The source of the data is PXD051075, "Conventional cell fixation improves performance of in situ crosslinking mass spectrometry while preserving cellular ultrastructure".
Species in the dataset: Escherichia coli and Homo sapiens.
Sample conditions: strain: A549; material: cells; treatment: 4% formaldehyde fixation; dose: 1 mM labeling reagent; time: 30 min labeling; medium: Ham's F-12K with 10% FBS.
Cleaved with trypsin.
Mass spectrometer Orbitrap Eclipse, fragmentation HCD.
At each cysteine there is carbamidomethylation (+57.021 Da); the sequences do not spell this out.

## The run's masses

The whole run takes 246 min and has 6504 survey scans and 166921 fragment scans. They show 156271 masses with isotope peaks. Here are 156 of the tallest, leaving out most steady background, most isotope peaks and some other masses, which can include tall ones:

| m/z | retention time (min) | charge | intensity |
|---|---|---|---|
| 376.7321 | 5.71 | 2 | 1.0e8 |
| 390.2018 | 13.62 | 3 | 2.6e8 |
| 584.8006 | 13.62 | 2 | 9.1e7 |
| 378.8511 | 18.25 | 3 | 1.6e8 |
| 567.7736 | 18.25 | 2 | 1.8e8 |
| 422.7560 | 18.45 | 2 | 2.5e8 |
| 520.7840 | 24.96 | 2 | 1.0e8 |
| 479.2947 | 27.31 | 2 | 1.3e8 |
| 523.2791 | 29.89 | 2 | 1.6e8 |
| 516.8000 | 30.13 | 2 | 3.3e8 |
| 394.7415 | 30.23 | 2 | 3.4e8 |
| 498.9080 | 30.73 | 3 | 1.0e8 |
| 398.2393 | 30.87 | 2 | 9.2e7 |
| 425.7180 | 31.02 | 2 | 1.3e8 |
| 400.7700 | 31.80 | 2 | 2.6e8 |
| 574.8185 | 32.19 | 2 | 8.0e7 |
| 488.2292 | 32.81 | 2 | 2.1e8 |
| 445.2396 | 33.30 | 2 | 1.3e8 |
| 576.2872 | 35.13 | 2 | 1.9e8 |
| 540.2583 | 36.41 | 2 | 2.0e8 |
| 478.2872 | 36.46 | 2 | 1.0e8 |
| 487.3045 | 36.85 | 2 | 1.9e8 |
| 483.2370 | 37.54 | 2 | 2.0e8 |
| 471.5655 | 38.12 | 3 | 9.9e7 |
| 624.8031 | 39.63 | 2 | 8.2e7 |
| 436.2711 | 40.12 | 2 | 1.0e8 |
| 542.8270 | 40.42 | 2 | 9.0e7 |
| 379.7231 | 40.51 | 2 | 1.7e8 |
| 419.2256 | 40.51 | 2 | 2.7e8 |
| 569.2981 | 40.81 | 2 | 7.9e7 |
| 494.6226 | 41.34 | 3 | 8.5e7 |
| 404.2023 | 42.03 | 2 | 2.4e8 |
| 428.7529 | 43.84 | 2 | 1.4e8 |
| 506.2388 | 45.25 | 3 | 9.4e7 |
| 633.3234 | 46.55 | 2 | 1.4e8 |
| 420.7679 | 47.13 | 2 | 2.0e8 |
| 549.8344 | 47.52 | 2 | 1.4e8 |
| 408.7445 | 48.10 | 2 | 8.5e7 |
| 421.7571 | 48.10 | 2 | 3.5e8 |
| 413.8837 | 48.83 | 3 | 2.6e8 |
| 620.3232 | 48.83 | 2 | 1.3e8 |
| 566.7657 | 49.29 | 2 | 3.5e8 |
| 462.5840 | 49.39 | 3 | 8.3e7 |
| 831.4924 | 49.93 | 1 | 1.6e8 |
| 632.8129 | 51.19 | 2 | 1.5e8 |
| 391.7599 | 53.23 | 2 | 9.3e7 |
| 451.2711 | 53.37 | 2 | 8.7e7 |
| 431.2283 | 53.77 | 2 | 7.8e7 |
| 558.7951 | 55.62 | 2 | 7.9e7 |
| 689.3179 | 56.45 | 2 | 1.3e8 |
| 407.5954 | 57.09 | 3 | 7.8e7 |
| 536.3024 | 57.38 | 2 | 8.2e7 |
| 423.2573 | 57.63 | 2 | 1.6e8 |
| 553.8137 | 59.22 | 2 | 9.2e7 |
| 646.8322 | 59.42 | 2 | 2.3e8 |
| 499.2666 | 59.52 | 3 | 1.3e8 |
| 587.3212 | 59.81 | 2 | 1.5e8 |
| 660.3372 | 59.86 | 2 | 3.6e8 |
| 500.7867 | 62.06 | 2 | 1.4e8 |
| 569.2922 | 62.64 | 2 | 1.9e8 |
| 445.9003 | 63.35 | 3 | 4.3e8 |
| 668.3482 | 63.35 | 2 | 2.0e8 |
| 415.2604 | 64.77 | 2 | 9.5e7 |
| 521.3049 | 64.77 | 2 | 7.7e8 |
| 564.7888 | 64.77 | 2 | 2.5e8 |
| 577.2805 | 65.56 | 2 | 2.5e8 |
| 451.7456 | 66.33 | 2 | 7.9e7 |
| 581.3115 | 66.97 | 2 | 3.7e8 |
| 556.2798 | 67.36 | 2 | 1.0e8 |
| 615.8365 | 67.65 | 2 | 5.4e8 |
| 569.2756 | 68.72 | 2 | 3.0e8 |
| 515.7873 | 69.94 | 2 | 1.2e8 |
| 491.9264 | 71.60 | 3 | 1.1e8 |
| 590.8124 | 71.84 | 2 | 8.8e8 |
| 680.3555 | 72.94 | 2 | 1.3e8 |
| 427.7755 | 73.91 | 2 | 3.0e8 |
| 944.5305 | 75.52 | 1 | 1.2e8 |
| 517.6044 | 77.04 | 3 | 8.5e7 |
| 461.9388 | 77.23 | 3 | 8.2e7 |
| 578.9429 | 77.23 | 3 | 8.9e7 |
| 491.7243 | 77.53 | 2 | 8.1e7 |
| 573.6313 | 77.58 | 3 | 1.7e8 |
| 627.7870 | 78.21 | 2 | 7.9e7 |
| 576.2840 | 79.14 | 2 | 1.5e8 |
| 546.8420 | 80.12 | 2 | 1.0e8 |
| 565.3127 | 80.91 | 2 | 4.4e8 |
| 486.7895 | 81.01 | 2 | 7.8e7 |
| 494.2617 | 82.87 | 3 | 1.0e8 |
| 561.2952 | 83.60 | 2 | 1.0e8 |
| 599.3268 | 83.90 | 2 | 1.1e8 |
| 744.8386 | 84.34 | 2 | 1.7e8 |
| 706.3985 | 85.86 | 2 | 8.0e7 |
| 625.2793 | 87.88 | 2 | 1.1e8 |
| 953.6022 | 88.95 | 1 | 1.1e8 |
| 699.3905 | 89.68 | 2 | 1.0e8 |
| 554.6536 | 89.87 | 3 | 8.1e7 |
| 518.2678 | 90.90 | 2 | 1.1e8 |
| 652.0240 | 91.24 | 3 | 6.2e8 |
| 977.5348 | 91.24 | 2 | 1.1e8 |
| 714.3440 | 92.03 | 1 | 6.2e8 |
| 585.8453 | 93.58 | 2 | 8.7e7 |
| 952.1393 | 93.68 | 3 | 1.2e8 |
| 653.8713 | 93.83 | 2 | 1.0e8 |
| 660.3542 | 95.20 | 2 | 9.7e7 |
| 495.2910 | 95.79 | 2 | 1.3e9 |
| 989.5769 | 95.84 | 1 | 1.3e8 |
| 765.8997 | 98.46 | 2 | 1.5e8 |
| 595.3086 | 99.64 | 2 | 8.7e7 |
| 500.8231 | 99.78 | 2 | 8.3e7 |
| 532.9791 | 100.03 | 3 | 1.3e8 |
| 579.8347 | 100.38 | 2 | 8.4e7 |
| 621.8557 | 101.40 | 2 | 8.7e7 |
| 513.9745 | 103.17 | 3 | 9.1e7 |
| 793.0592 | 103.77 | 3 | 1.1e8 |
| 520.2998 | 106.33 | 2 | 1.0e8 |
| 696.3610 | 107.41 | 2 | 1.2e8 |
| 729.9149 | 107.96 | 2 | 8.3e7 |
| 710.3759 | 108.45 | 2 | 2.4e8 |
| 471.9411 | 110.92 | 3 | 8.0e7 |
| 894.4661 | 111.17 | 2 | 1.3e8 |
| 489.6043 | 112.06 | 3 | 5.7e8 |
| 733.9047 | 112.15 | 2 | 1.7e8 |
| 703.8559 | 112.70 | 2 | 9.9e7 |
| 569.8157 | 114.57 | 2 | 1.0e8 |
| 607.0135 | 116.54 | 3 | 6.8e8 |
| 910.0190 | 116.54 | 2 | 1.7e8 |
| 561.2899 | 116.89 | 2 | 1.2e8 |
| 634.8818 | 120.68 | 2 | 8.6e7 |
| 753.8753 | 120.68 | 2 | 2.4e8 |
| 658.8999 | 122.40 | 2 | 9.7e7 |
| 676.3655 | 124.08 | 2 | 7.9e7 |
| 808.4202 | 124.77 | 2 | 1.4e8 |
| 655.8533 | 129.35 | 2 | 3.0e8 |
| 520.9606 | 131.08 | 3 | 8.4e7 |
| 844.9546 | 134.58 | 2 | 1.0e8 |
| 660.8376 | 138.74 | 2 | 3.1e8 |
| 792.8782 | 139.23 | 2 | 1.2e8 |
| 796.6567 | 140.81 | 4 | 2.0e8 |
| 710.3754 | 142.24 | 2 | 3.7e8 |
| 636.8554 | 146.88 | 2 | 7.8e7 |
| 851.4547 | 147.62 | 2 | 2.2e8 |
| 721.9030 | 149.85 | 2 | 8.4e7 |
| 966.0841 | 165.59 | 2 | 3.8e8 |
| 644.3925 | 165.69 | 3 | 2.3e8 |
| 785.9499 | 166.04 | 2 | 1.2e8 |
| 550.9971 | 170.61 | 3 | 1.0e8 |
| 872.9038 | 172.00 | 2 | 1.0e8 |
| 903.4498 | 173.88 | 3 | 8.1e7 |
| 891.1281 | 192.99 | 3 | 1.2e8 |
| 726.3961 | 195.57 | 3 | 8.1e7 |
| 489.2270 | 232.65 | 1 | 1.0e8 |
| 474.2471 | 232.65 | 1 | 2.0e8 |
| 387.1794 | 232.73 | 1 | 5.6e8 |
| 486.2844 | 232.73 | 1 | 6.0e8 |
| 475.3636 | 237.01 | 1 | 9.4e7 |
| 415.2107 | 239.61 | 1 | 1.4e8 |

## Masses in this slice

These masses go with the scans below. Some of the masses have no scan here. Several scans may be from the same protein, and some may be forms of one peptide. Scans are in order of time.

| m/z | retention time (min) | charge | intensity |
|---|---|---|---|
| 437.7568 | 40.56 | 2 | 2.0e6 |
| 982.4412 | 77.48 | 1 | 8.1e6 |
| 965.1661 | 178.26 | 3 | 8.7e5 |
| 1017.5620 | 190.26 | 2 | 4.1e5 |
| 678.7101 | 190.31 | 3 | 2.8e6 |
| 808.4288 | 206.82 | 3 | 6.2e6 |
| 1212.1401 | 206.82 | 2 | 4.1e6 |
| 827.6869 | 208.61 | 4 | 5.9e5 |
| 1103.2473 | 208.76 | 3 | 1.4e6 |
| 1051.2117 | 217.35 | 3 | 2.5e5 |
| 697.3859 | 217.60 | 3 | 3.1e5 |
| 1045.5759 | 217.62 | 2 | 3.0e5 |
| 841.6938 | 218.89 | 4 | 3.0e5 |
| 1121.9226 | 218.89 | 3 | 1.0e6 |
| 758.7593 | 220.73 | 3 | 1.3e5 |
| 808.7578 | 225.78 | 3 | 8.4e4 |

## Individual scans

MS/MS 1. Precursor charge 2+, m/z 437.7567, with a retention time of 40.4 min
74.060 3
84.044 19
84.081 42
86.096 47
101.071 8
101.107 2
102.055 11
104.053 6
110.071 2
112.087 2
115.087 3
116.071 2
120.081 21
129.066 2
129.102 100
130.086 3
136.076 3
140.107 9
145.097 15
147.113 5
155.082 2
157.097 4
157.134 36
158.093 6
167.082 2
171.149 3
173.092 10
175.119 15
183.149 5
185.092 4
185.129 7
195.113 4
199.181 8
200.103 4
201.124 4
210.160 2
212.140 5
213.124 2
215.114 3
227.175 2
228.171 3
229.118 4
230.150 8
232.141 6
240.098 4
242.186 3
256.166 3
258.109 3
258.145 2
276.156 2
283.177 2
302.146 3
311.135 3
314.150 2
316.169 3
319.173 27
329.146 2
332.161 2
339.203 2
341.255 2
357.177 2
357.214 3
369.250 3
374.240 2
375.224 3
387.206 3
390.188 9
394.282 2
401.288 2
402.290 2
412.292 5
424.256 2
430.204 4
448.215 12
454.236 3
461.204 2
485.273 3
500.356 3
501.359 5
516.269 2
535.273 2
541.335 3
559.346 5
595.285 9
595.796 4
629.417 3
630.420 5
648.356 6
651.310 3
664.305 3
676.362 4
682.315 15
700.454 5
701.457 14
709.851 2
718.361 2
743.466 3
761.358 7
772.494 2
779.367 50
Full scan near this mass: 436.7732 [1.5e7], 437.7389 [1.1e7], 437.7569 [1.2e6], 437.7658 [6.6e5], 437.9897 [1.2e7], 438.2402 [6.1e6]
Peptide matches: {"MK[Propionyl]AIVEK": "40%"}
Annotated peaks:
| m/z | ion |
|---|---|
| 147.113 | y1 |
| 276.156 | y2 |
| 375.224 | y3 |
| 559.346 | y5 |
| 743.466 | y6 |
| 316.169 | b2 |
| 387.206 | b3 |
| 129.102 | y1-H2O |
| 130.086 | y1-NH3 |
| 258.145 | y2-H2O |
| 357.214 | y3-H2O |
| 541.335 | y5-H2O |
| 84.044 | imm. E-H2O |
| 84.081 | imm. K-NH3 |
| 86.096 | imm. L/I |
| 101.107 | imm. K |
| 102.055 | imm. E |
| 104.053 | imm. M |

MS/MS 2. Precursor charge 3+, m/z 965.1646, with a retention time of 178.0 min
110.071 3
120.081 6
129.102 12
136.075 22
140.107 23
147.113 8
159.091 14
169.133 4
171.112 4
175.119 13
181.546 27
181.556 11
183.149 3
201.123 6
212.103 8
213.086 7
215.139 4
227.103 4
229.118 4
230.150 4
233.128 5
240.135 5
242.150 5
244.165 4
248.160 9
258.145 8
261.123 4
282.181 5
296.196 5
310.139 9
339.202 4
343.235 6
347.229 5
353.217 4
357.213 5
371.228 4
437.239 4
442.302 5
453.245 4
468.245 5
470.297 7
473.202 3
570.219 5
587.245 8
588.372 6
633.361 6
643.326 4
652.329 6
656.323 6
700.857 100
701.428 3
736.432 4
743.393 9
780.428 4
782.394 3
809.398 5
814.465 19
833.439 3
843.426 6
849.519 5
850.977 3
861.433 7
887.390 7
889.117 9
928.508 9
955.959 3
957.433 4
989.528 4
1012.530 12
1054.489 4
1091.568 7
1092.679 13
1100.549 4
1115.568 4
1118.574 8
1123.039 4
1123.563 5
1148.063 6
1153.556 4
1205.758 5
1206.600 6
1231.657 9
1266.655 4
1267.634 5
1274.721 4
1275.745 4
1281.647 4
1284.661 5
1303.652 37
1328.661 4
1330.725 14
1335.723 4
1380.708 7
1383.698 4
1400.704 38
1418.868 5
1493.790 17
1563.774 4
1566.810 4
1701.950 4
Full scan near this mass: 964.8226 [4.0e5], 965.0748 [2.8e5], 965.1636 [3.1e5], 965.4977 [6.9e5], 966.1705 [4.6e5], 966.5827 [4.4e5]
Peptide matches: {"LGSLVDEFKELVYPPDYNPEGK[Propionyl]VTK": "85%"}
Annotated peaks:
| m/z | ion |
|---|---|
| 147.113 | y1 |
| 248.160 | y2 |
| 347.229 | y3 |
| 588.372 | y5 |
| 814.465 | y7 |
| 928.508 | y8 |
| 1091.568 | y9 |
| 1206.600 | y10 |
| 1303.652 | y11 |
| 652.329 | y11^2 |
| 1400.704 | y12 |
| 700.857 | y12^2 |
| 1563.774 | y13 |
| 782.394 | y13^2 |
| 171.112 | b2 |
| 258.145 | b3 |
| 371.228 | b4 |
| 470.297 | b5 |
| 861.433 | b8 |
| 989.528 | b9 |
| 1118.574 | b10 |
| 1231.657 | b11 |
| 1330.725 | b12 |
| 1493.790 | b13 |
| 1153.556 | b20^2 |
| 129.102 | y1-H2O |
| 643.326 | y11-H2O^2 |
| 240.135 | b3-H2O |
| 353.217 | b4-H2O |
| 843.426 | b8-H2O |
| 230.150 | a3 |
| 343.235 | a4 |
| 442.302 | a5 |
| 833.439 | a8 |
| 201.123 | internal SL |
| 212.103 | internal NP |
| 213.086 | internal PD |
| 227.103 | internal PE |
| 233.128 | internal YP-CO |
| 242.150 | internal GK[Propionyl] |
| 261.123 | internal YP |
| 310.139 | internal PPD |
| 357.213 | internal GSLV |
| 468.245 | internal PEGK[Propionyl] |
| 473.202 | internal YPPD |
| 587.245 | internal PPDYN |
| 120.081 | imm. F |
| 136.075 | imm. Y |

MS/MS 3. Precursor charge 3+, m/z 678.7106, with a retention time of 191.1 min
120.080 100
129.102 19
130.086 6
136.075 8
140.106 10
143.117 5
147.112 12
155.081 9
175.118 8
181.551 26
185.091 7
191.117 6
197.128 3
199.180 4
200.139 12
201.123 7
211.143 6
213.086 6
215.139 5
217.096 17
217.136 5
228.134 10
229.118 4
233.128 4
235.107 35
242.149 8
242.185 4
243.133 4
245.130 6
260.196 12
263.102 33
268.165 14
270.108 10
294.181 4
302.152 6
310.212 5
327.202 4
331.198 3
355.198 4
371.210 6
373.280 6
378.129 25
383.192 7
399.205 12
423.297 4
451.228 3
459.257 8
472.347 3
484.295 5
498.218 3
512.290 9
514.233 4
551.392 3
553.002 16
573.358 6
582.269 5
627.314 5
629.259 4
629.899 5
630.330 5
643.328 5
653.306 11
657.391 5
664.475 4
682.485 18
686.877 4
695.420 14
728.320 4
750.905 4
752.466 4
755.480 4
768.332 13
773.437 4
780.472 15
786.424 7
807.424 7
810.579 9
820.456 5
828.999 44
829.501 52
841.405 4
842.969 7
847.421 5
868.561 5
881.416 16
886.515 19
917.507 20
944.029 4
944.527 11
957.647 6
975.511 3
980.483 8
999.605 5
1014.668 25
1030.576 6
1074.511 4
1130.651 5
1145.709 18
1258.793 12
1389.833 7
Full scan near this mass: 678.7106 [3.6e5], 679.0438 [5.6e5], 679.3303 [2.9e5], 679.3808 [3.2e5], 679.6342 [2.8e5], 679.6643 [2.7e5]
Peptide matches: {"FDDPGLMLMGFKPLVLLK": "99%"}
Annotated peaks:
| m/z | ion |
|---|---|
| 147.112 | y1 |
| 260.196 | y2 |
| 373.280 | y3 |
| 472.347 | y4 |
| 682.485 | y6 |
| 810.579 | y7 |
| 957.647 | y8 |
| 1014.668 | y9 |
| 1145.709 | y10 |
| 573.358 | y10^2 |
| 1258.793 | y11 |
| 629.899 | y11^2 |
| 1389.833 | y12 |
| 695.420 | y12^2 |
| 780.472 | y14^2 |
| 828.999 | y15^2 |
| 553.002 | y15^3 |
| 886.515 | y16^2 |
| 944.029 | y17^2 |
| 263.102 | b2 |
| 378.129 | b3 |
| 129.102 | y1-H2O |
| 130.086 | y1-NH3 |
| 242.185 | y2-H2O |
| 235.107 | a2 |
| 155.081 | internal PG |
| 185.091 | internal DP-CO |
| 211.143 | internal PL |
| 213.086 | internal DP |
| 217.136 | internal LM-CO |
| 245.130 | internal LM |
| 268.165 | internal PGL |
| 270.108 | internal DPG |
| 302.152 | internal GLM |
| 310.212 | internal PLV |
| 383.192 | internal DPGL |
| 399.205 | internal PGLM |
| 423.297 | internal PLVL |
| 512.290 | internal PGLML |
| 643.328 | internal PGLMLM |
| 120.080 | imm. F |
| 829.501 | y15^2 isotope |

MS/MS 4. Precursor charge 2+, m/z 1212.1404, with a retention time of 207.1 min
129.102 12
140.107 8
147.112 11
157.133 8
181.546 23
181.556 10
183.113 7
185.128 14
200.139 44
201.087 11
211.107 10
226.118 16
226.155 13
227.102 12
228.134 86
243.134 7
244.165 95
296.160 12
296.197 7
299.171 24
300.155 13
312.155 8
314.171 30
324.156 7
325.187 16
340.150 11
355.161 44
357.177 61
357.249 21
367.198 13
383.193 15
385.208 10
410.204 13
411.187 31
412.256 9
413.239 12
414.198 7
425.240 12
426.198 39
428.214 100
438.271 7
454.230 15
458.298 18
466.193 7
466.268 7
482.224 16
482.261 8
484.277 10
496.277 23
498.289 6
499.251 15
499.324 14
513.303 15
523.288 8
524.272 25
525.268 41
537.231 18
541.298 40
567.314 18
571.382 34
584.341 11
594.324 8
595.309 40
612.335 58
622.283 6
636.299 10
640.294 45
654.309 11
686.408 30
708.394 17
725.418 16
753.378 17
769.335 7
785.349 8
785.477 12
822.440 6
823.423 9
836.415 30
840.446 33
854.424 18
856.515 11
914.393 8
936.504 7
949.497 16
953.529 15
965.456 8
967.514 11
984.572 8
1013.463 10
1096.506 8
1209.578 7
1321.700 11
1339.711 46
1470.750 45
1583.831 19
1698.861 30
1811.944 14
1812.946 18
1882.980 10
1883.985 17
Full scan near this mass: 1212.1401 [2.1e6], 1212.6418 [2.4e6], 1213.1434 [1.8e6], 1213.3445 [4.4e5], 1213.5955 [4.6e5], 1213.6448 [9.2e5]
Peptide matches: {"NLEALALDLMEPEQAVDLTLPK": "99%"}
Annotated peaks:
| m/z | ion |
|---|---|
| 147.112 | y1 |
| 244.165 | y2 |
| 357.249 | y3 |
| 458.298 | y4 |
| 571.382 | y5 |
| 686.408 | y6 |
| 785.477 | y7 |
| 856.515 | y8 |
| 984.572 | y9 |
| 1339.711 | y12 |
| 1470.750 | y13 |
| 1583.831 | y14 |
| 1698.861 | y15 |
| 1811.944 | y16 |
| 1882.980 | y17 |
| 228.134 | b2 |
| 357.177 | b3 |
| 428.214 | b4 |
| 541.298 | b5 |
| 612.335 | b6 |
| 725.418 | b7 |
| 840.446 | b8 |
| 953.529 | b9 |
| 129.102 | y1-H2O |
| 226.155 | y2-H2O |
| 1321.700 | y12-H2O |
| 211.107 | b2-NH3 |
| 340.150 | b3-NH3 |
| 410.204 | b4-H2O |
| 411.187 | b4-NH3 |
| 523.288 | b5-H2O |
| 524.272 | b5-NH3 |
| 594.324 | b6-H2O |
| 595.309 | b6-NH3 |
| 708.394 | b7-NH3 |
| 822.440 | b8-H2O |
| 823.423 | b8-NH3 |
| 936.504 | b9-NH3 |
| 200.139 | a2 |
| 513.303 | a5 |
| 584.341 | a6 |
| 157.133 | internal AL-CO |
| 185.128 | internal AL |
| 201.087 | internal EA |
| 227.102 | internal EP |
| 243.134 | internal LE |
| 296.160 | internal LEA-H2O |
| 299.171 | internal QAV |
| 300.155 | internal ALD |
| 314.171 | internal LEA |
| 355.161 | internal PEQ |
| 385.208 | internal EALA |
| 413.239 | internal LALD |
| 414.198 | internal QAVD |
| 426.198 | internal PEQA |
| 525.268 | internal PEQAV |
| 640.294 | internal PEQAVD |
| 1812.946 | y16 isotope |
| 1883.985 | y17 isotope |

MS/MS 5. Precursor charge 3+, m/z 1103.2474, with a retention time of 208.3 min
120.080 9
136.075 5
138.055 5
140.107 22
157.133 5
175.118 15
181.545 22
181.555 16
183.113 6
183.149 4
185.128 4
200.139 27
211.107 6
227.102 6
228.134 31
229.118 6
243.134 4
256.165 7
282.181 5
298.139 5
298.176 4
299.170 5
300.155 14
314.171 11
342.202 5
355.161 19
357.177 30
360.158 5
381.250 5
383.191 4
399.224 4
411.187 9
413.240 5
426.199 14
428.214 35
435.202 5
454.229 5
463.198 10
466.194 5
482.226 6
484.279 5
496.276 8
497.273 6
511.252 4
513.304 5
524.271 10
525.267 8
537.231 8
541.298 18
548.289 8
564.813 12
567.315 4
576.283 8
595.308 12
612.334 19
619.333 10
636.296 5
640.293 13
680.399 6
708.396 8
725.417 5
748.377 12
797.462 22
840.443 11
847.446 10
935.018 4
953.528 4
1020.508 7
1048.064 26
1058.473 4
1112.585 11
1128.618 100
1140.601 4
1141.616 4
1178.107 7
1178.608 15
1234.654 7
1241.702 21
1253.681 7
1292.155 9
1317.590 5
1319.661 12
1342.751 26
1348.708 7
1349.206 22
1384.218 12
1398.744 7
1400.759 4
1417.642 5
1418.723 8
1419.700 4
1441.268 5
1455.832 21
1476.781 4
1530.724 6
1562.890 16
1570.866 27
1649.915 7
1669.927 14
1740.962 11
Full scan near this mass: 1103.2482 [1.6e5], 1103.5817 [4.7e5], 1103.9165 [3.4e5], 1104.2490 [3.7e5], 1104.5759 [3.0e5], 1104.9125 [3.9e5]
Against scan 4, this peptide measures about 884.45 Da heavier. Recurring here: scan 4's b2, b3, b4, b5, b6, b7, b8 and b9. Moved by the same mass: scan 4's y2 to 1128.618 (y9 here), y3 to 1241.702 (y10 here), y4 to 1342.751 (y11 here), y5 to 1455.832 (y12 here), y6 to 1570.866 (y13 here).
Peptide matches: {"NLEALALDLMEPEQAVDLTLPK[Propionyl]VEAMNKR": "90%"}
Annotated peaks:
| m/z | ion |
|---|---|
| 175.118 | y1 |
| 619.333 | y5 |
| 748.377 | y6 |
| 847.446 | y7 |
| 1128.618 | y9 |
| 564.813 | y9^2 |
| 1241.702 | y10 |
| 1342.751 | y11 |
| 1455.832 | y12 |
| 1570.866 | y13 |
| 1669.927 | y14 |
| 1740.962 | y15 |
| 935.018 | y16^2 |
| 1048.064 | y18^2 |
| 1112.585 | y19^2 |
| 1178.107 | y20^2 |
| 1234.654 | y21^2 |
| 1292.155 | y22^2 |
| 1348.708 | y23^2 |
| 1384.218 | y24^2 |
| 228.134 | b2 |
| 357.177 | b3 |
| 428.214 | b4 |
| 541.298 | b5 |
| 612.334 | b6 |
| 725.417 | b7 |
| 840.443 | b8 |
| 953.528 | b9 |
| 211.107 | b2-NH3 |
| 411.187 | b4-NH3 |
| 524.271 | b5-NH3 |
| 595.308 | b6-NH3 |
| 708.396 | b7-NH3 |
| 200.139 | a2 |
| 513.304 | a5 |
| 157.133 | internal AL-CO |
| 185.128 | internal AL |
| 227.102 | internal EP |
| 229.118 | internal LD |
| 243.134 | internal LE |
| 256.165 | internal ALA |
| 282.181 | internal PK[Propionyl] |
| 299.170 | internal QAV |
| 300.155 | internal ALD |
| 314.171 | internal LEA |
| 342.202 | internal LDL |
| 355.161 | internal PEQ |
| 360.158 | internal DLM |
| 381.250 | internal PK[Propionyl]V |
| 399.224 | internal AVDL |
| 413.240 | internal K[Propionyl]VE |
| 426.199 | internal PEQA |
| 484.279 | internal K[Propionyl]VEA |
| 525.267 | internal PEQAV |
| 640.293 | internal PEQAVD |
| 1178.608 | y20^2 isotope |
| 1349.206 | y23^2 isotope |

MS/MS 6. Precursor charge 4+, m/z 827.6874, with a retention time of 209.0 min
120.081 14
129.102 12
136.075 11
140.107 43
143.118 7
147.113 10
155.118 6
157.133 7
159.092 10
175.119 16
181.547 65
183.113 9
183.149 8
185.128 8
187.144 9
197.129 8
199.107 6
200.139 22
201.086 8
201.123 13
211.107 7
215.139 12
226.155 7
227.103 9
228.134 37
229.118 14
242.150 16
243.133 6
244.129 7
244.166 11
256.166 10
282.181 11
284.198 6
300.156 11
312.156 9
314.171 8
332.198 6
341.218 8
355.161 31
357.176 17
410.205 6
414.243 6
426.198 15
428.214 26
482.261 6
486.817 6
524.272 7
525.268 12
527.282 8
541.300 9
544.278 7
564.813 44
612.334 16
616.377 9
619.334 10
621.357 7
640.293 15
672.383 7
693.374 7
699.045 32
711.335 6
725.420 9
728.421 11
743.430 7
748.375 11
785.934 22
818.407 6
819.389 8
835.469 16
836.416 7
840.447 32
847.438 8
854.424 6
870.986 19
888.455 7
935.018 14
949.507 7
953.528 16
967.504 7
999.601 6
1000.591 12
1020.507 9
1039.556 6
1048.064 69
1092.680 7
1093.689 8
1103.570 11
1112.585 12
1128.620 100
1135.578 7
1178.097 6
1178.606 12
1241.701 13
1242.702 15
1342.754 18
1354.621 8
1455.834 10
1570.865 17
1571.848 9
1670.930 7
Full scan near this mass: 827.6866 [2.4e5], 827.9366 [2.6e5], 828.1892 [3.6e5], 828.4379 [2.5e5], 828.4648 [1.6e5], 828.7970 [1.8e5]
The same neutral mass as scan 5, at another charge. The peaks in common include scan 5's y10, y11, y12, y13, y16^2, y18^2, y19^2 and y20^2.
Peptide matches: {"NLEALALDLMEPEQAVDLTLPK[Propionyl]VEAMNKR": "85%"}
Annotated peaks:
| m/z | ion |
|---|---|
| 175.119 | y1 |
| 619.334 | y5 |
| 748.375 | y6 |
| 847.438 | y7 |
| 1128.620 | y9 |
| 564.813 | y9^2 |
| 1241.701 | y10 |
| 621.357 | y10^2 |
| 1342.754 | y11 |
| 1455.834 | y12 |
| 728.421 | y12^2 |
| 1570.865 | y13 |
| 785.934 | y13^2 |
| 835.469 | y14^2 |
| 870.986 | y15^2 |
| 935.018 | y16^2 |
| 1048.064 | y18^2 |
| 699.045 | y18^3 |
| 1112.585 | y19^2 |
| 1178.097 | y20^2 |
| 228.134 | b2 |
| 357.176 | b3 |
| 428.214 | b4 |
| 541.300 | b5 |
| 612.334 | b6 |
| 725.420 | b7 |
| 840.447 | b8 |
| 953.528 | b9 |
| 1039.556 | y18-NH3^2 |
| 1103.570 | y19-H2O^2 |
| 211.107 | b2-NH3 |
| 410.205 | b4-H2O |
| 524.272 | b5-NH3 |
| 200.139 | a2 |
| 157.133 | internal AL-CO |
| 185.128 | internal AL |
| 187.144 | internal LT-CO |
| 197.129 | internal LT-H2O |
| 199.107 | internal EP-CO |
| 201.086 | internal EA |
| 201.123 | internal LD-CO |
| 215.139 | internal LT |
| 227.103 | internal EP |
| 229.118 | internal LD |
| 243.133 | internal LE |
| 256.166 | internal ALA |
| 282.181 | internal PK[Propionyl] |
| 284.198 | internal K[Propionyl]V |
| 300.156 | internal ALD |
| 314.171 | internal LEA |
| 355.161 | internal PEQ |
| 426.198 | internal PEQA |
| 525.268 | internal PEQAV |
| 640.293 | internal PEQAVD |
| 1178.606 | y20^2 isotope |
| 1242.702 | y10 isotope |

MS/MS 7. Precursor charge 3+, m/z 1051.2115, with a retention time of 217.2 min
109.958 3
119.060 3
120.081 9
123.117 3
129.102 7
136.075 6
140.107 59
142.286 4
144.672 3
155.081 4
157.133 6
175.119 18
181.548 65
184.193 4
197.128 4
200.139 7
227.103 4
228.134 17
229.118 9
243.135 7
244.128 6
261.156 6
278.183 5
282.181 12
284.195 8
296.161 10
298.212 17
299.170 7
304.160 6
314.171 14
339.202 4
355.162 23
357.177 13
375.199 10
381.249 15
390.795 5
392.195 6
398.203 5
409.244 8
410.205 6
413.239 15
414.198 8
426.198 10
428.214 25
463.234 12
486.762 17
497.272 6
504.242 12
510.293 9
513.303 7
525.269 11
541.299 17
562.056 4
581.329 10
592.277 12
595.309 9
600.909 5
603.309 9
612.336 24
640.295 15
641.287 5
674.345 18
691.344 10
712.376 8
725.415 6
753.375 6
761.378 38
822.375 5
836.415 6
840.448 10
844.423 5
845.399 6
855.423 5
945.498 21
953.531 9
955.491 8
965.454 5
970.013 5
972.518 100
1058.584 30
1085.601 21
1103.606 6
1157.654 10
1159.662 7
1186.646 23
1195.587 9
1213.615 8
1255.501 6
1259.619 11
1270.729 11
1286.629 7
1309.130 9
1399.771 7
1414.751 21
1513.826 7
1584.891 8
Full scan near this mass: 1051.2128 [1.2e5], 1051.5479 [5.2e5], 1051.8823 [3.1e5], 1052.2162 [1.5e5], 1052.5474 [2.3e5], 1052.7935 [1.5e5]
Relative to scan 5, this peptide measures about 156.11 Da lighter. Shared peaks include that scan's b2, b3, b4, b5, b6, b7, b8 and b9. Shifted by that mass, divided by the ion's charge: that scan's y5 to 463.234 (y4 here), y6 to 592.277 (y5 here), y7 to 691.344 (y6 here), y9 to 972.518 (y8 here), y9^2 to 486.762 (y8^2 here).
Peptide matches: {"NLEALALDLMEPEQAVDLTLPK[Propionyl]VEAMNK": "90%"}
Annotated peaks:
| m/z | ion |
|---|---|
| 261.156 | y2 |
| 392.195 | y3 |
| 463.234 | y4 |
| 592.277 | y5 |
| 691.344 | y6 |
| 972.518 | y8 |
| 486.762 | y8^2 |
| 1085.601 | y9 |
| 1186.646 | y10 |
| 1414.751 | y12 |
| 1513.826 | y13 |
| 970.013 | y17^2 |
| 228.134 | b2 |
| 357.177 | b3 |
| 428.214 | b4 |
| 541.299 | b5 |
| 612.336 | b6 |
| 725.415 | b7 |
| 840.448 | b8 |
| 953.531 | b9 |
| 1213.615 | b11 |
| 129.102 | y1-H2O |
| 244.128 | y2-NH3 |
| 955.491 | y8-NH3 |
| 410.205 | b4-H2O |
| 595.309 | b6-NH3 |
| 200.139 | a2 |
| 513.303 | a5 |
| 296.161 | internal LEA-H2O |
| 298.212 | internal LAL |
| 299.170 | internal QAV |
| 314.171 | internal LEA |
| 355.162 | internal PEQ |
| 381.249 | internal PK[Propionyl]V |
| 413.239 | internal K[Propionyl]VE |
| 414.198 | internal QAVD |
| 426.198 | internal PEQA |
| 510.293 | internal PK[Propionyl]VE |
| 525.269 | internal PEQAV |
| 581.329 | internal PK[Propionyl]VEA |
| 640.295 | internal PEQAVD |

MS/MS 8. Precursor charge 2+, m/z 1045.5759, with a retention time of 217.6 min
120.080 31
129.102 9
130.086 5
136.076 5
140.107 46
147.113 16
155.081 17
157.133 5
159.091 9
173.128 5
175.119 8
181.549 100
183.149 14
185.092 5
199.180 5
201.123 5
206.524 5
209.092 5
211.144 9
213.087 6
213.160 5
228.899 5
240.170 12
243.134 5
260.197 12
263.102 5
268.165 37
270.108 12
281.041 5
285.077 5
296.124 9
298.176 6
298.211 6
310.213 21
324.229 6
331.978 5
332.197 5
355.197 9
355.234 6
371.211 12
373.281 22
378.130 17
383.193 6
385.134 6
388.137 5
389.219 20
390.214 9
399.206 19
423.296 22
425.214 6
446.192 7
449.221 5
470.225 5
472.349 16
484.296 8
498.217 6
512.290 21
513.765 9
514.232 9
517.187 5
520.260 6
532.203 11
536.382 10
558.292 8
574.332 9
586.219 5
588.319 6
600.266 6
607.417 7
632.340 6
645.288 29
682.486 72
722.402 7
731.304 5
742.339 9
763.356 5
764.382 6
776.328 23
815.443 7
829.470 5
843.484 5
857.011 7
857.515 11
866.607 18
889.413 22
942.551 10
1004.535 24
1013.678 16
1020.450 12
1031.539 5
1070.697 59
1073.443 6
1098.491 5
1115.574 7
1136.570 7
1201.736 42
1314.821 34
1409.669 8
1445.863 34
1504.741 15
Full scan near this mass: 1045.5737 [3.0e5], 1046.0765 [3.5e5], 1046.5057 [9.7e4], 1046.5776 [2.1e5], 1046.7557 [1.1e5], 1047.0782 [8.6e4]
Compared with scan 3, the neutral mass is about 56.03 Da heavier. Recurring here: that scan's b2, b3, y1, y2, y3, y4 and y6. Shifted by that mass: scan 3's y7 to 866.607, y8 to 1013.678, y9 to 1070.697, y10 to 1201.736, y11 to 1314.821.
Peptide matches: {"FDDPGLMLMGFK[Propionyl]PLVLLK": "90%"}
Annotated peaks:
| m/z | ion |
|---|---|
| 147.113 | y1 |
| 260.197 | y2 |
| 373.281 | y3 |
| 472.349 | y4 |
| 682.486 | y6 |
| 866.607 | y7 |
| 1013.678 | y8 |
| 1070.697 | y9 |
| 1201.736 | y10 |
| 1314.821 | y11 |
| 1445.863 | y12 |
| 857.011 | y15^2 |
| 263.102 | b2 |
| 378.130 | b3 |
| 532.203 | b5 |
| 645.288 | b6 |
| 776.328 | b7 |
| 889.413 | b8 |
| 1020.450 | b9 |
| 129.102 | y1-H2O |
| 130.086 | y1-NH3 |
| 268.165 | internal PGL |
| 270.108 | internal DPG |
| 310.213 | internal PLV |
| 383.193 | internal DPGL |
| 385.134 | internal DDPG |
| 389.219 | internal GFK[Propionyl] |
| 399.206 | internal PGLM |
| 423.296 | internal PLVL |
| 449.221 | internal LMGF |
| 512.290 | internal PGLML |
| 520.260 | internal MGFK[Propionyl] |
| 536.382 | internal PLVLL |
| 120.080 | imm. F |
| 857.515 | y15^2 isotope |

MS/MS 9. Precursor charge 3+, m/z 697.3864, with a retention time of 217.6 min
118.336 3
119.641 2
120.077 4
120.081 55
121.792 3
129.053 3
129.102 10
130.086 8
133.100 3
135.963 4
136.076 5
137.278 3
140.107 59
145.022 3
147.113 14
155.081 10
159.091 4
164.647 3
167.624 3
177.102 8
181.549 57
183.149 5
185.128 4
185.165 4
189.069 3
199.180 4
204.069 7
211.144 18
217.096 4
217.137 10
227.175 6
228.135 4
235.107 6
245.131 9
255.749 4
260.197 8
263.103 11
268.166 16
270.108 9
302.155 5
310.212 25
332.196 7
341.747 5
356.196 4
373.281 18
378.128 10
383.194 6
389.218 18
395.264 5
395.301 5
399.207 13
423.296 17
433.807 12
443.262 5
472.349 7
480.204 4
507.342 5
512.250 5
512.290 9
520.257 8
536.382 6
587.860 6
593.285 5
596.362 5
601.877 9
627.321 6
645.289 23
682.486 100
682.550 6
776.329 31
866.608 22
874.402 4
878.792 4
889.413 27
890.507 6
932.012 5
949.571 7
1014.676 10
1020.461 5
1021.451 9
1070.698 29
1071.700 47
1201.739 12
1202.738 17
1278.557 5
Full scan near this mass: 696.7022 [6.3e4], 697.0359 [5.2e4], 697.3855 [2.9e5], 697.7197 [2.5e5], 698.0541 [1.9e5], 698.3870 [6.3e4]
The same neutral mass as scan 8, in a different charge state and at about the same time. The peaks in common include that scan's y1, y2, y3, y4, y6, y7, y9 and y10.
Peptide matches: {"FDDPGLMLMGFK[Propionyl]PLVLLK": "90%"}
Annotated peaks:
| m/z | ion |
|---|---|
| 147.113 | y1 |
| 260.197 | y2 |
| 373.281 | y3 |
| 472.349 | y4 |
| 682.486 | y6 |
| 341.747 | y6^2 |
| 866.608 | y7 |
| 433.807 | y7^2 |
| 507.342 | y8^2 |
| 1070.698 | y9 |
| 1201.739 | y10 |
| 263.103 | b2 |
| 378.128 | b3 |
| 645.289 | b6 |
| 776.329 | b7 |
| 889.413 | b8 |
| 1020.461 | b9 |
| 129.102 | y1-H2O |
| 130.086 | y1-NH3 |
| 235.107 | a2 |
| 155.081 | internal PG |
| 183.149 | internal PL-CO |
| 189.069 | internal MG |
| 199.180 | internal LL-CO |
| 211.144 | internal PL |
| 217.137 | internal LM-CO |
| 227.175 | internal LL |
| 245.131 | internal LM |
| 268.166 | internal PGL |
| 270.108 | internal DPG |
| 302.155 | internal GLM |
| 310.212 | internal PLV |
| 332.196 | internal FK[Propionyl] |
| 383.194 | internal DPGL |
| 389.218 | internal GFK[Propionyl] |
| 395.264 | internal K[Propionyl]PL |
| 399.207 | internal PGLM |
| 423.296 | internal PLVL |
| 512.290 | internal PGLML |
| 520.257 | internal MGFK[Propionyl] |
| 536.382 | internal PLVLL |
| 120.081 | imm. F |
| 1202.738 | y10 isotope |

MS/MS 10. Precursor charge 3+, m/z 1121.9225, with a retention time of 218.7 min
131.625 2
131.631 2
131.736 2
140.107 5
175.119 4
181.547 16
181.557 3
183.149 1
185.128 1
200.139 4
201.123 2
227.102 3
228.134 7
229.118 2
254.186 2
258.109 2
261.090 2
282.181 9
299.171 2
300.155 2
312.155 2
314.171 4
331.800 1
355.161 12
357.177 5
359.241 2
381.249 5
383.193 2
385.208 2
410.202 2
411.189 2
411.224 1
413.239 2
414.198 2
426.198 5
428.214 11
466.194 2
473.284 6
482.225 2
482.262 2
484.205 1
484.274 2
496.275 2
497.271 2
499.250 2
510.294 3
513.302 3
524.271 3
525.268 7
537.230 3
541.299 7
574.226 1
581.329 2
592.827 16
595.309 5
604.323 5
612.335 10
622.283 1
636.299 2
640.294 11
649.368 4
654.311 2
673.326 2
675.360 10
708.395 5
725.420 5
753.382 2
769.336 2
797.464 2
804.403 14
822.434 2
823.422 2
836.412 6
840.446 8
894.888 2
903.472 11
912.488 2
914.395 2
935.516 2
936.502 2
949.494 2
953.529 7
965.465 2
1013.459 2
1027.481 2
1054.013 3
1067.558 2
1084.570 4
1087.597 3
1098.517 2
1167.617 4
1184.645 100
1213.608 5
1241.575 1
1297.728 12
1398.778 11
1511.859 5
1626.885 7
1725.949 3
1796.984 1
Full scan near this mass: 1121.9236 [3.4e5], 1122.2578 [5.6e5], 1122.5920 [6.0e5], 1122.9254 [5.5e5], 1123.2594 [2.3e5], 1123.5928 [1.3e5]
Relative to scan 6, this peptide measures about 56.03 Da heavier. The peaks in common include scan 6's b3, b4, b5, b6, b7, b8, b9 and y1. Shifted by that mass, divided by the ion's charge: that scan's y5 to 675.360, y6 to 804.403, y7 to 903.472, y9 to 1184.645, y9^2 to 592.827.
Peptide matches: {"NLEALALDLMEPEQAVDLTLPK[Propionyl]VEAMNK[Propionyl]R": "90%"}
Annotated peaks:
| m/z | ion |
|---|---|
| 175.119 | y1 |
| 359.241 | y2 |
| 473.284 | y3 |
| 604.323 | y4 |
| 675.360 | y5 |
| 804.403 | y6 |
| 903.472 | y7 |
| 1087.597 | y8 |
| 1184.645 | y9 |
| 592.827 | y9^2 |
| 1297.728 | y10 |
| 649.368 | y10^2 |
| 1398.778 | y11 |
| 1511.859 | y12 |
| 1626.885 | y13 |
| 1725.949 | y14 |
| 1796.984 | y15 |
| 228.134 | b2 |
| 357.177 | b3 |
| 428.214 | b4 |
| 541.299 | b5 |
| 612.335 | b6 |
| 725.420 | b7 |
| 840.446 | b8 |
| 953.529 | b9 |
| 1084.570 | b10 |
| 1213.608 | b11 |
| 1167.617 | y9-NH3 |
| 410.202 | b4-H2O |
| 411.189 | b4-NH3 |
| 524.271 | b5-NH3 |
| 595.309 | b6-NH3 |
| 708.395 | b7-NH3 |
| 822.434 | b8-H2O |
| 823.422 | b8-NH3 |
| 935.516 | b9-H2O |
| 936.502 | b9-NH3 |
| 200.139 | a2 |
| 513.302 | a5 |
| 185.128 | internal AL |
| 201.123 | internal LD-CO |
| 227.102 | internal EP |
| 229.118 | internal LD |
| 254.186 | internal PK[Propionyl]-CO |
| 258.109 | internal EQ |
| 261.090 | internal ME |
| 282.181 | internal PK[Propionyl] |
| 299.171 | internal NK[Propionyl] |
| 300.155 | internal ALD |
| 314.171 | internal LEA |
| 355.161 | internal PEQ |
| 381.249 | internal PK[Propionyl]V |
| 385.208 | internal EALA |
| 413.239 | internal K[Propionyl]VE |
| 414.198 | internal QAVD |
| 426.198 | internal PEQA |
| 484.205 | internal EPEQ |
| 484.274 | internal K[Propionyl]VEA |
| 510.294 | internal PK[Propionyl]VE |
| 525.268 | internal PEQAV |
| 581.329 | internal PK[Propionyl]VEA |
| 640.294 | internal PEQAVD |

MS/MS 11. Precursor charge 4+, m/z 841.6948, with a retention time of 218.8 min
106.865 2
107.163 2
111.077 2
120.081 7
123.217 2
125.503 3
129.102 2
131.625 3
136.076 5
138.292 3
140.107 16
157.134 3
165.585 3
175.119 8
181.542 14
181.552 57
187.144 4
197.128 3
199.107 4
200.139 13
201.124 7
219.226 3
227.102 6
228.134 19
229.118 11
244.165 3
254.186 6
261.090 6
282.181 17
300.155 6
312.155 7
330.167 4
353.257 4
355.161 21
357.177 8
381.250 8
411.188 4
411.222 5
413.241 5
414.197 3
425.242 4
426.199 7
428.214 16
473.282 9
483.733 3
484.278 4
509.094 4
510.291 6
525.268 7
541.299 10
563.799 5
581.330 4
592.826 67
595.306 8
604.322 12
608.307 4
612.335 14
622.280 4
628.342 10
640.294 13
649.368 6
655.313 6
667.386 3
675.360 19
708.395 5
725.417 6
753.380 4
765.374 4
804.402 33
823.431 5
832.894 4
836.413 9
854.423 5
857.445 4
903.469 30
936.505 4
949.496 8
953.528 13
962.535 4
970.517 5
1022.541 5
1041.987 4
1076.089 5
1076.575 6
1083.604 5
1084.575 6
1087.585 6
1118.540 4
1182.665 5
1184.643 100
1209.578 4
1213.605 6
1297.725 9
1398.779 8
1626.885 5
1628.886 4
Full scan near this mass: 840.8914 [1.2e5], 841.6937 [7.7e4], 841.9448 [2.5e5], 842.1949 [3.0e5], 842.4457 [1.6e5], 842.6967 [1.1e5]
The same neutral mass as scan 10, at another charge and at about the same time. The peaks in common include that scan's y7, y8, y9, y9^2, y10, y10^2, y11 and y13.
Peptide matches: {"NLEALALDLMEPEQAVDLTLPK[Propionyl]VEAMNK[Propionyl]R": "90%"}
Annotated peaks:
| m/z | ion |
|---|---|
| 175.119 | y1 |
| 473.282 | y3 |
| 604.322 | y4 |
| 675.360 | y5 |
| 804.402 | y6 |
| 903.469 | y7 |
| 1087.585 | y8 |
| 1184.643 | y9 |
| 592.826 | y9^2 |
| 1297.725 | y10 |
| 649.368 | y10^2 |
| 1398.779 | y11 |
| 1626.885 | y13 |
| 228.134 | b2 |
| 357.177 | b3 |
| 428.214 | b4 |
| 541.299 | b5 |
| 612.335 | b6 |
| 725.417 | b7 |
| 953.528 | b9 |
| 1084.575 | b10 |
| 1213.605 | b11 |
| 411.188 | b4-NH3 |
| 595.306 | b6-NH3 |
| 708.395 | b7-NH3 |
| 936.505 | b9-NH3 |
| 200.139 | a2 |
| 199.107 | internal EP-CO |
| 201.124 | internal LD-CO |
| 227.102 | internal EP |
| 229.118 | internal LD |
| 254.186 | internal PK[Propionyl]-CO |
| 261.090 | internal ME |
| 282.181 | internal PK[Propionyl] |
| 300.155 | internal ALD |
| 312.155 | internal DLT-H2O |
| 330.167 | internal DLT |
| 355.161 | internal PEQ |
| 381.250 | internal PK[Propionyl]V |
| 413.241 | internal K[Propionyl]VE |
| 414.197 | internal QAVD |
| 426.199 | internal PEQA |
| 484.278 | internal K[Propionyl]VEA |
| 510.291 | internal PK[Propionyl]VE |
| 525.268 | internal PEQAV |
| 581.330 | internal PK[Propionyl]VEA |
| 640.294 | internal PEQAVD |

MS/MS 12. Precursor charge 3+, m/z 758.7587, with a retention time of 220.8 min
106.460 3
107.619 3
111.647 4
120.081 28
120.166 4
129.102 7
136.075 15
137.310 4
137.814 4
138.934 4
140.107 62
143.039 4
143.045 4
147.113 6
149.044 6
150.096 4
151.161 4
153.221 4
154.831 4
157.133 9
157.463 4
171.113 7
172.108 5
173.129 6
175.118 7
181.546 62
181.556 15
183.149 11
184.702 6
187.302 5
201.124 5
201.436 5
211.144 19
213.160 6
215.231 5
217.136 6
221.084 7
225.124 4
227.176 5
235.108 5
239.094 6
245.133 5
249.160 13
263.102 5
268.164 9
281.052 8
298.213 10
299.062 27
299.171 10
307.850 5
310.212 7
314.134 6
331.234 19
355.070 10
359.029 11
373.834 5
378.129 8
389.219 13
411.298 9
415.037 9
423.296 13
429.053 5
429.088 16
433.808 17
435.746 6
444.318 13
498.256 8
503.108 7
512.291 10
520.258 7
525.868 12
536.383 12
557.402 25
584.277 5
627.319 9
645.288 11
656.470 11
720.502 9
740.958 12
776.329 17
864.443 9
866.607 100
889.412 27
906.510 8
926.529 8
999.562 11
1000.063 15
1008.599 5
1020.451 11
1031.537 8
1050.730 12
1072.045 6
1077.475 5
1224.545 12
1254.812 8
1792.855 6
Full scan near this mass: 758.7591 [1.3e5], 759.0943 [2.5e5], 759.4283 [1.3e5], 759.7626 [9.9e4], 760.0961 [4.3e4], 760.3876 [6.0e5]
Relative to scan 9, the neutral mass is about 184.12 Da heavier. Shared peaks include scan 9's b2, b3, b6, b7, b8, b9 and y1. Moved by the same mass, divided by the ion's charge: scan 9's y2 to 444.318 (y3 here), y3 to 557.402 (y4 here), y4 to 656.470 (y5 here), y6 to 866.607 (y7 here), y6^2 to 433.808 (y7^2 here).
Peptide matches: {"FDDPGLMLMGFK[Propionyl]PLVLLK[Propionyl]K": "90%"}
Annotated peaks:
| m/z | ion |
|---|---|
| 147.113 | y1 |
| 331.234 | y2 |
| 444.318 | y3 |
| 557.402 | y4 |
| 656.470 | y5 |
| 866.607 | y7 |
| 433.808 | y7^2 |
| 1050.730 | y8 |
| 525.868 | y8^2 |
| 1254.812 | y10 |
| 263.102 | b2 |
| 378.129 | b3 |
| 645.288 | b6 |
| 776.329 | b7 |
| 889.412 | b8 |
| 1020.451 | b9 |
| 1077.475 | b10 |
| 1224.545 | b11 |
| 129.102 | y1-H2O |
| 235.108 | a2 |
| 268.164 | internal PGL |
| 310.212 | internal PLV |
| 389.219 | internal GFK[Propionyl] |
| 411.298 | internal LLK[Propionyl] |
| 423.296 | internal PLVL |
| 512.291 | internal PGLML |
| 520.258 | internal MGFK[Propionyl] |
| 536.383 | internal PLVLL |
| 720.502 | internal PLVLLK[Propionyl] |
| 120.081 | imm. F |

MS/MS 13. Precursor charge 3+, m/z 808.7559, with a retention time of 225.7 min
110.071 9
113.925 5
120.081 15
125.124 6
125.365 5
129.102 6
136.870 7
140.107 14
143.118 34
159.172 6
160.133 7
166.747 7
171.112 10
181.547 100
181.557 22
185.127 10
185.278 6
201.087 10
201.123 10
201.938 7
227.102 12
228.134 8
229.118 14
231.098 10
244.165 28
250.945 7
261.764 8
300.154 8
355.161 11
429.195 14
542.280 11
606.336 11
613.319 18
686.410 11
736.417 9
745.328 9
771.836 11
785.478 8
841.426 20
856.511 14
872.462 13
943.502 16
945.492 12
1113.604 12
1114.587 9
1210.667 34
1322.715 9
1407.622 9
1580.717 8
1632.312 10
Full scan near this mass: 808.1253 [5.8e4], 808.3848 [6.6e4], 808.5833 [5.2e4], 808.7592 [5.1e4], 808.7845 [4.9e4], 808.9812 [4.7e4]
Relative to scan 4, this peptide measures about 0.98 Da heavier. Shared peaks include that scan's y2, y6, y7 and y8. Shifted by that mass: that scan's b2 to 229.118, b4 to 429.195, b5 to 542.280, b6 to 613.319, b8 to 841.426.
Peptide matches: {"N[Deamidated]LEALALDLMEPEQAVDLTLPK": "95%"}
Annotated peaks:
| m/z | ion |
|---|---|
| 244.165 | y2 |
| 686.410 | y6 |
| 785.478 | y7 |
| 856.511 | y8 |
| 1113.604 | y10 |
| 1210.667 | y11 |
| 229.118 | b2 |
| 429.195 | b4 |
| 542.280 | b5 |
| 613.319 | b6 |
| 841.426 | b8 |
| 129.102 | y1-H2O |
| 201.123 | a2 |
| 300.154 | internal ALD |
| 355.161 | internal PEQ |

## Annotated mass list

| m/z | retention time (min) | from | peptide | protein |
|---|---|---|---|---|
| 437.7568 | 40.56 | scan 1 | MK[Propionyl]AIVEK (only a guess) | XRCC6, if the peptide is right |
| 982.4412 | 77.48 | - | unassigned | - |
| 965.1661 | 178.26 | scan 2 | LGSLVDEFKELVYPPDYNPEGK[Propionyl]VTK | XRCC6 |
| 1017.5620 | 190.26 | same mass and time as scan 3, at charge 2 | FDDPGLMLMGFKPLVLLK | XRCC6 |
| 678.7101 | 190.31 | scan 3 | FDDPGLMLMGFKPLVLLK | XRCC6 |
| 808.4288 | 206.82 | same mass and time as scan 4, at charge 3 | NLEALALDLMEPEQAVDLTLPK | XRCC6 |
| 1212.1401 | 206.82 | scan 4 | NLEALALDLMEPEQAVDLTLPK | XRCC6 |
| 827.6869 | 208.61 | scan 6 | NLEALALDLMEPEQAVDLTLPK[Propionyl]VEAMNKR | XRCC6 |
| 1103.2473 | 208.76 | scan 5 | NLEALALDLMEPEQAVDLTLPK[Propionyl]VEAMNKR | XRCC6 |
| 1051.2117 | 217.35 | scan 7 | NLEALALDLMEPEQAVDLTLPK[Propionyl]VEAMNK | XRCC6 |
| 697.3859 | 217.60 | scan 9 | FDDPGLMLMGFK[Propionyl]PLVLLK | XRCC6 |
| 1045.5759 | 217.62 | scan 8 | FDDPGLMLMGFK[Propionyl]PLVLLK | XRCC6 |
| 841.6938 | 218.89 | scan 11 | NLEALALDLMEPEQAVDLTLPK[Propionyl]VEAMNK[Propionyl]R | XRCC6 |
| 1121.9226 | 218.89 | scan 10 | NLEALALDLMEPEQAVDLTLPK[Propionyl]VEAMNK[Propionyl]R | XRCC6 |
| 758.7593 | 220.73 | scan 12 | FDDPGLMLMGFK[Propionyl]PLVLLK[Propionyl]K | XRCC6 |
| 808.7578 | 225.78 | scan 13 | N[Deamidated]LEALALDLMEPEQAVDLTLPK | XRCC6 |

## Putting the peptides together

- Scans 2, 3, 4, 5, 6, 7, 8, 9, 10, 11, 12 and 13: 6 peptides of X-ray repair cross-complementing protein 6 (XRCC6, P12956). These scans cover residues 340-358 and 489-542 of its 609 residues. Scan 1 may belong here too.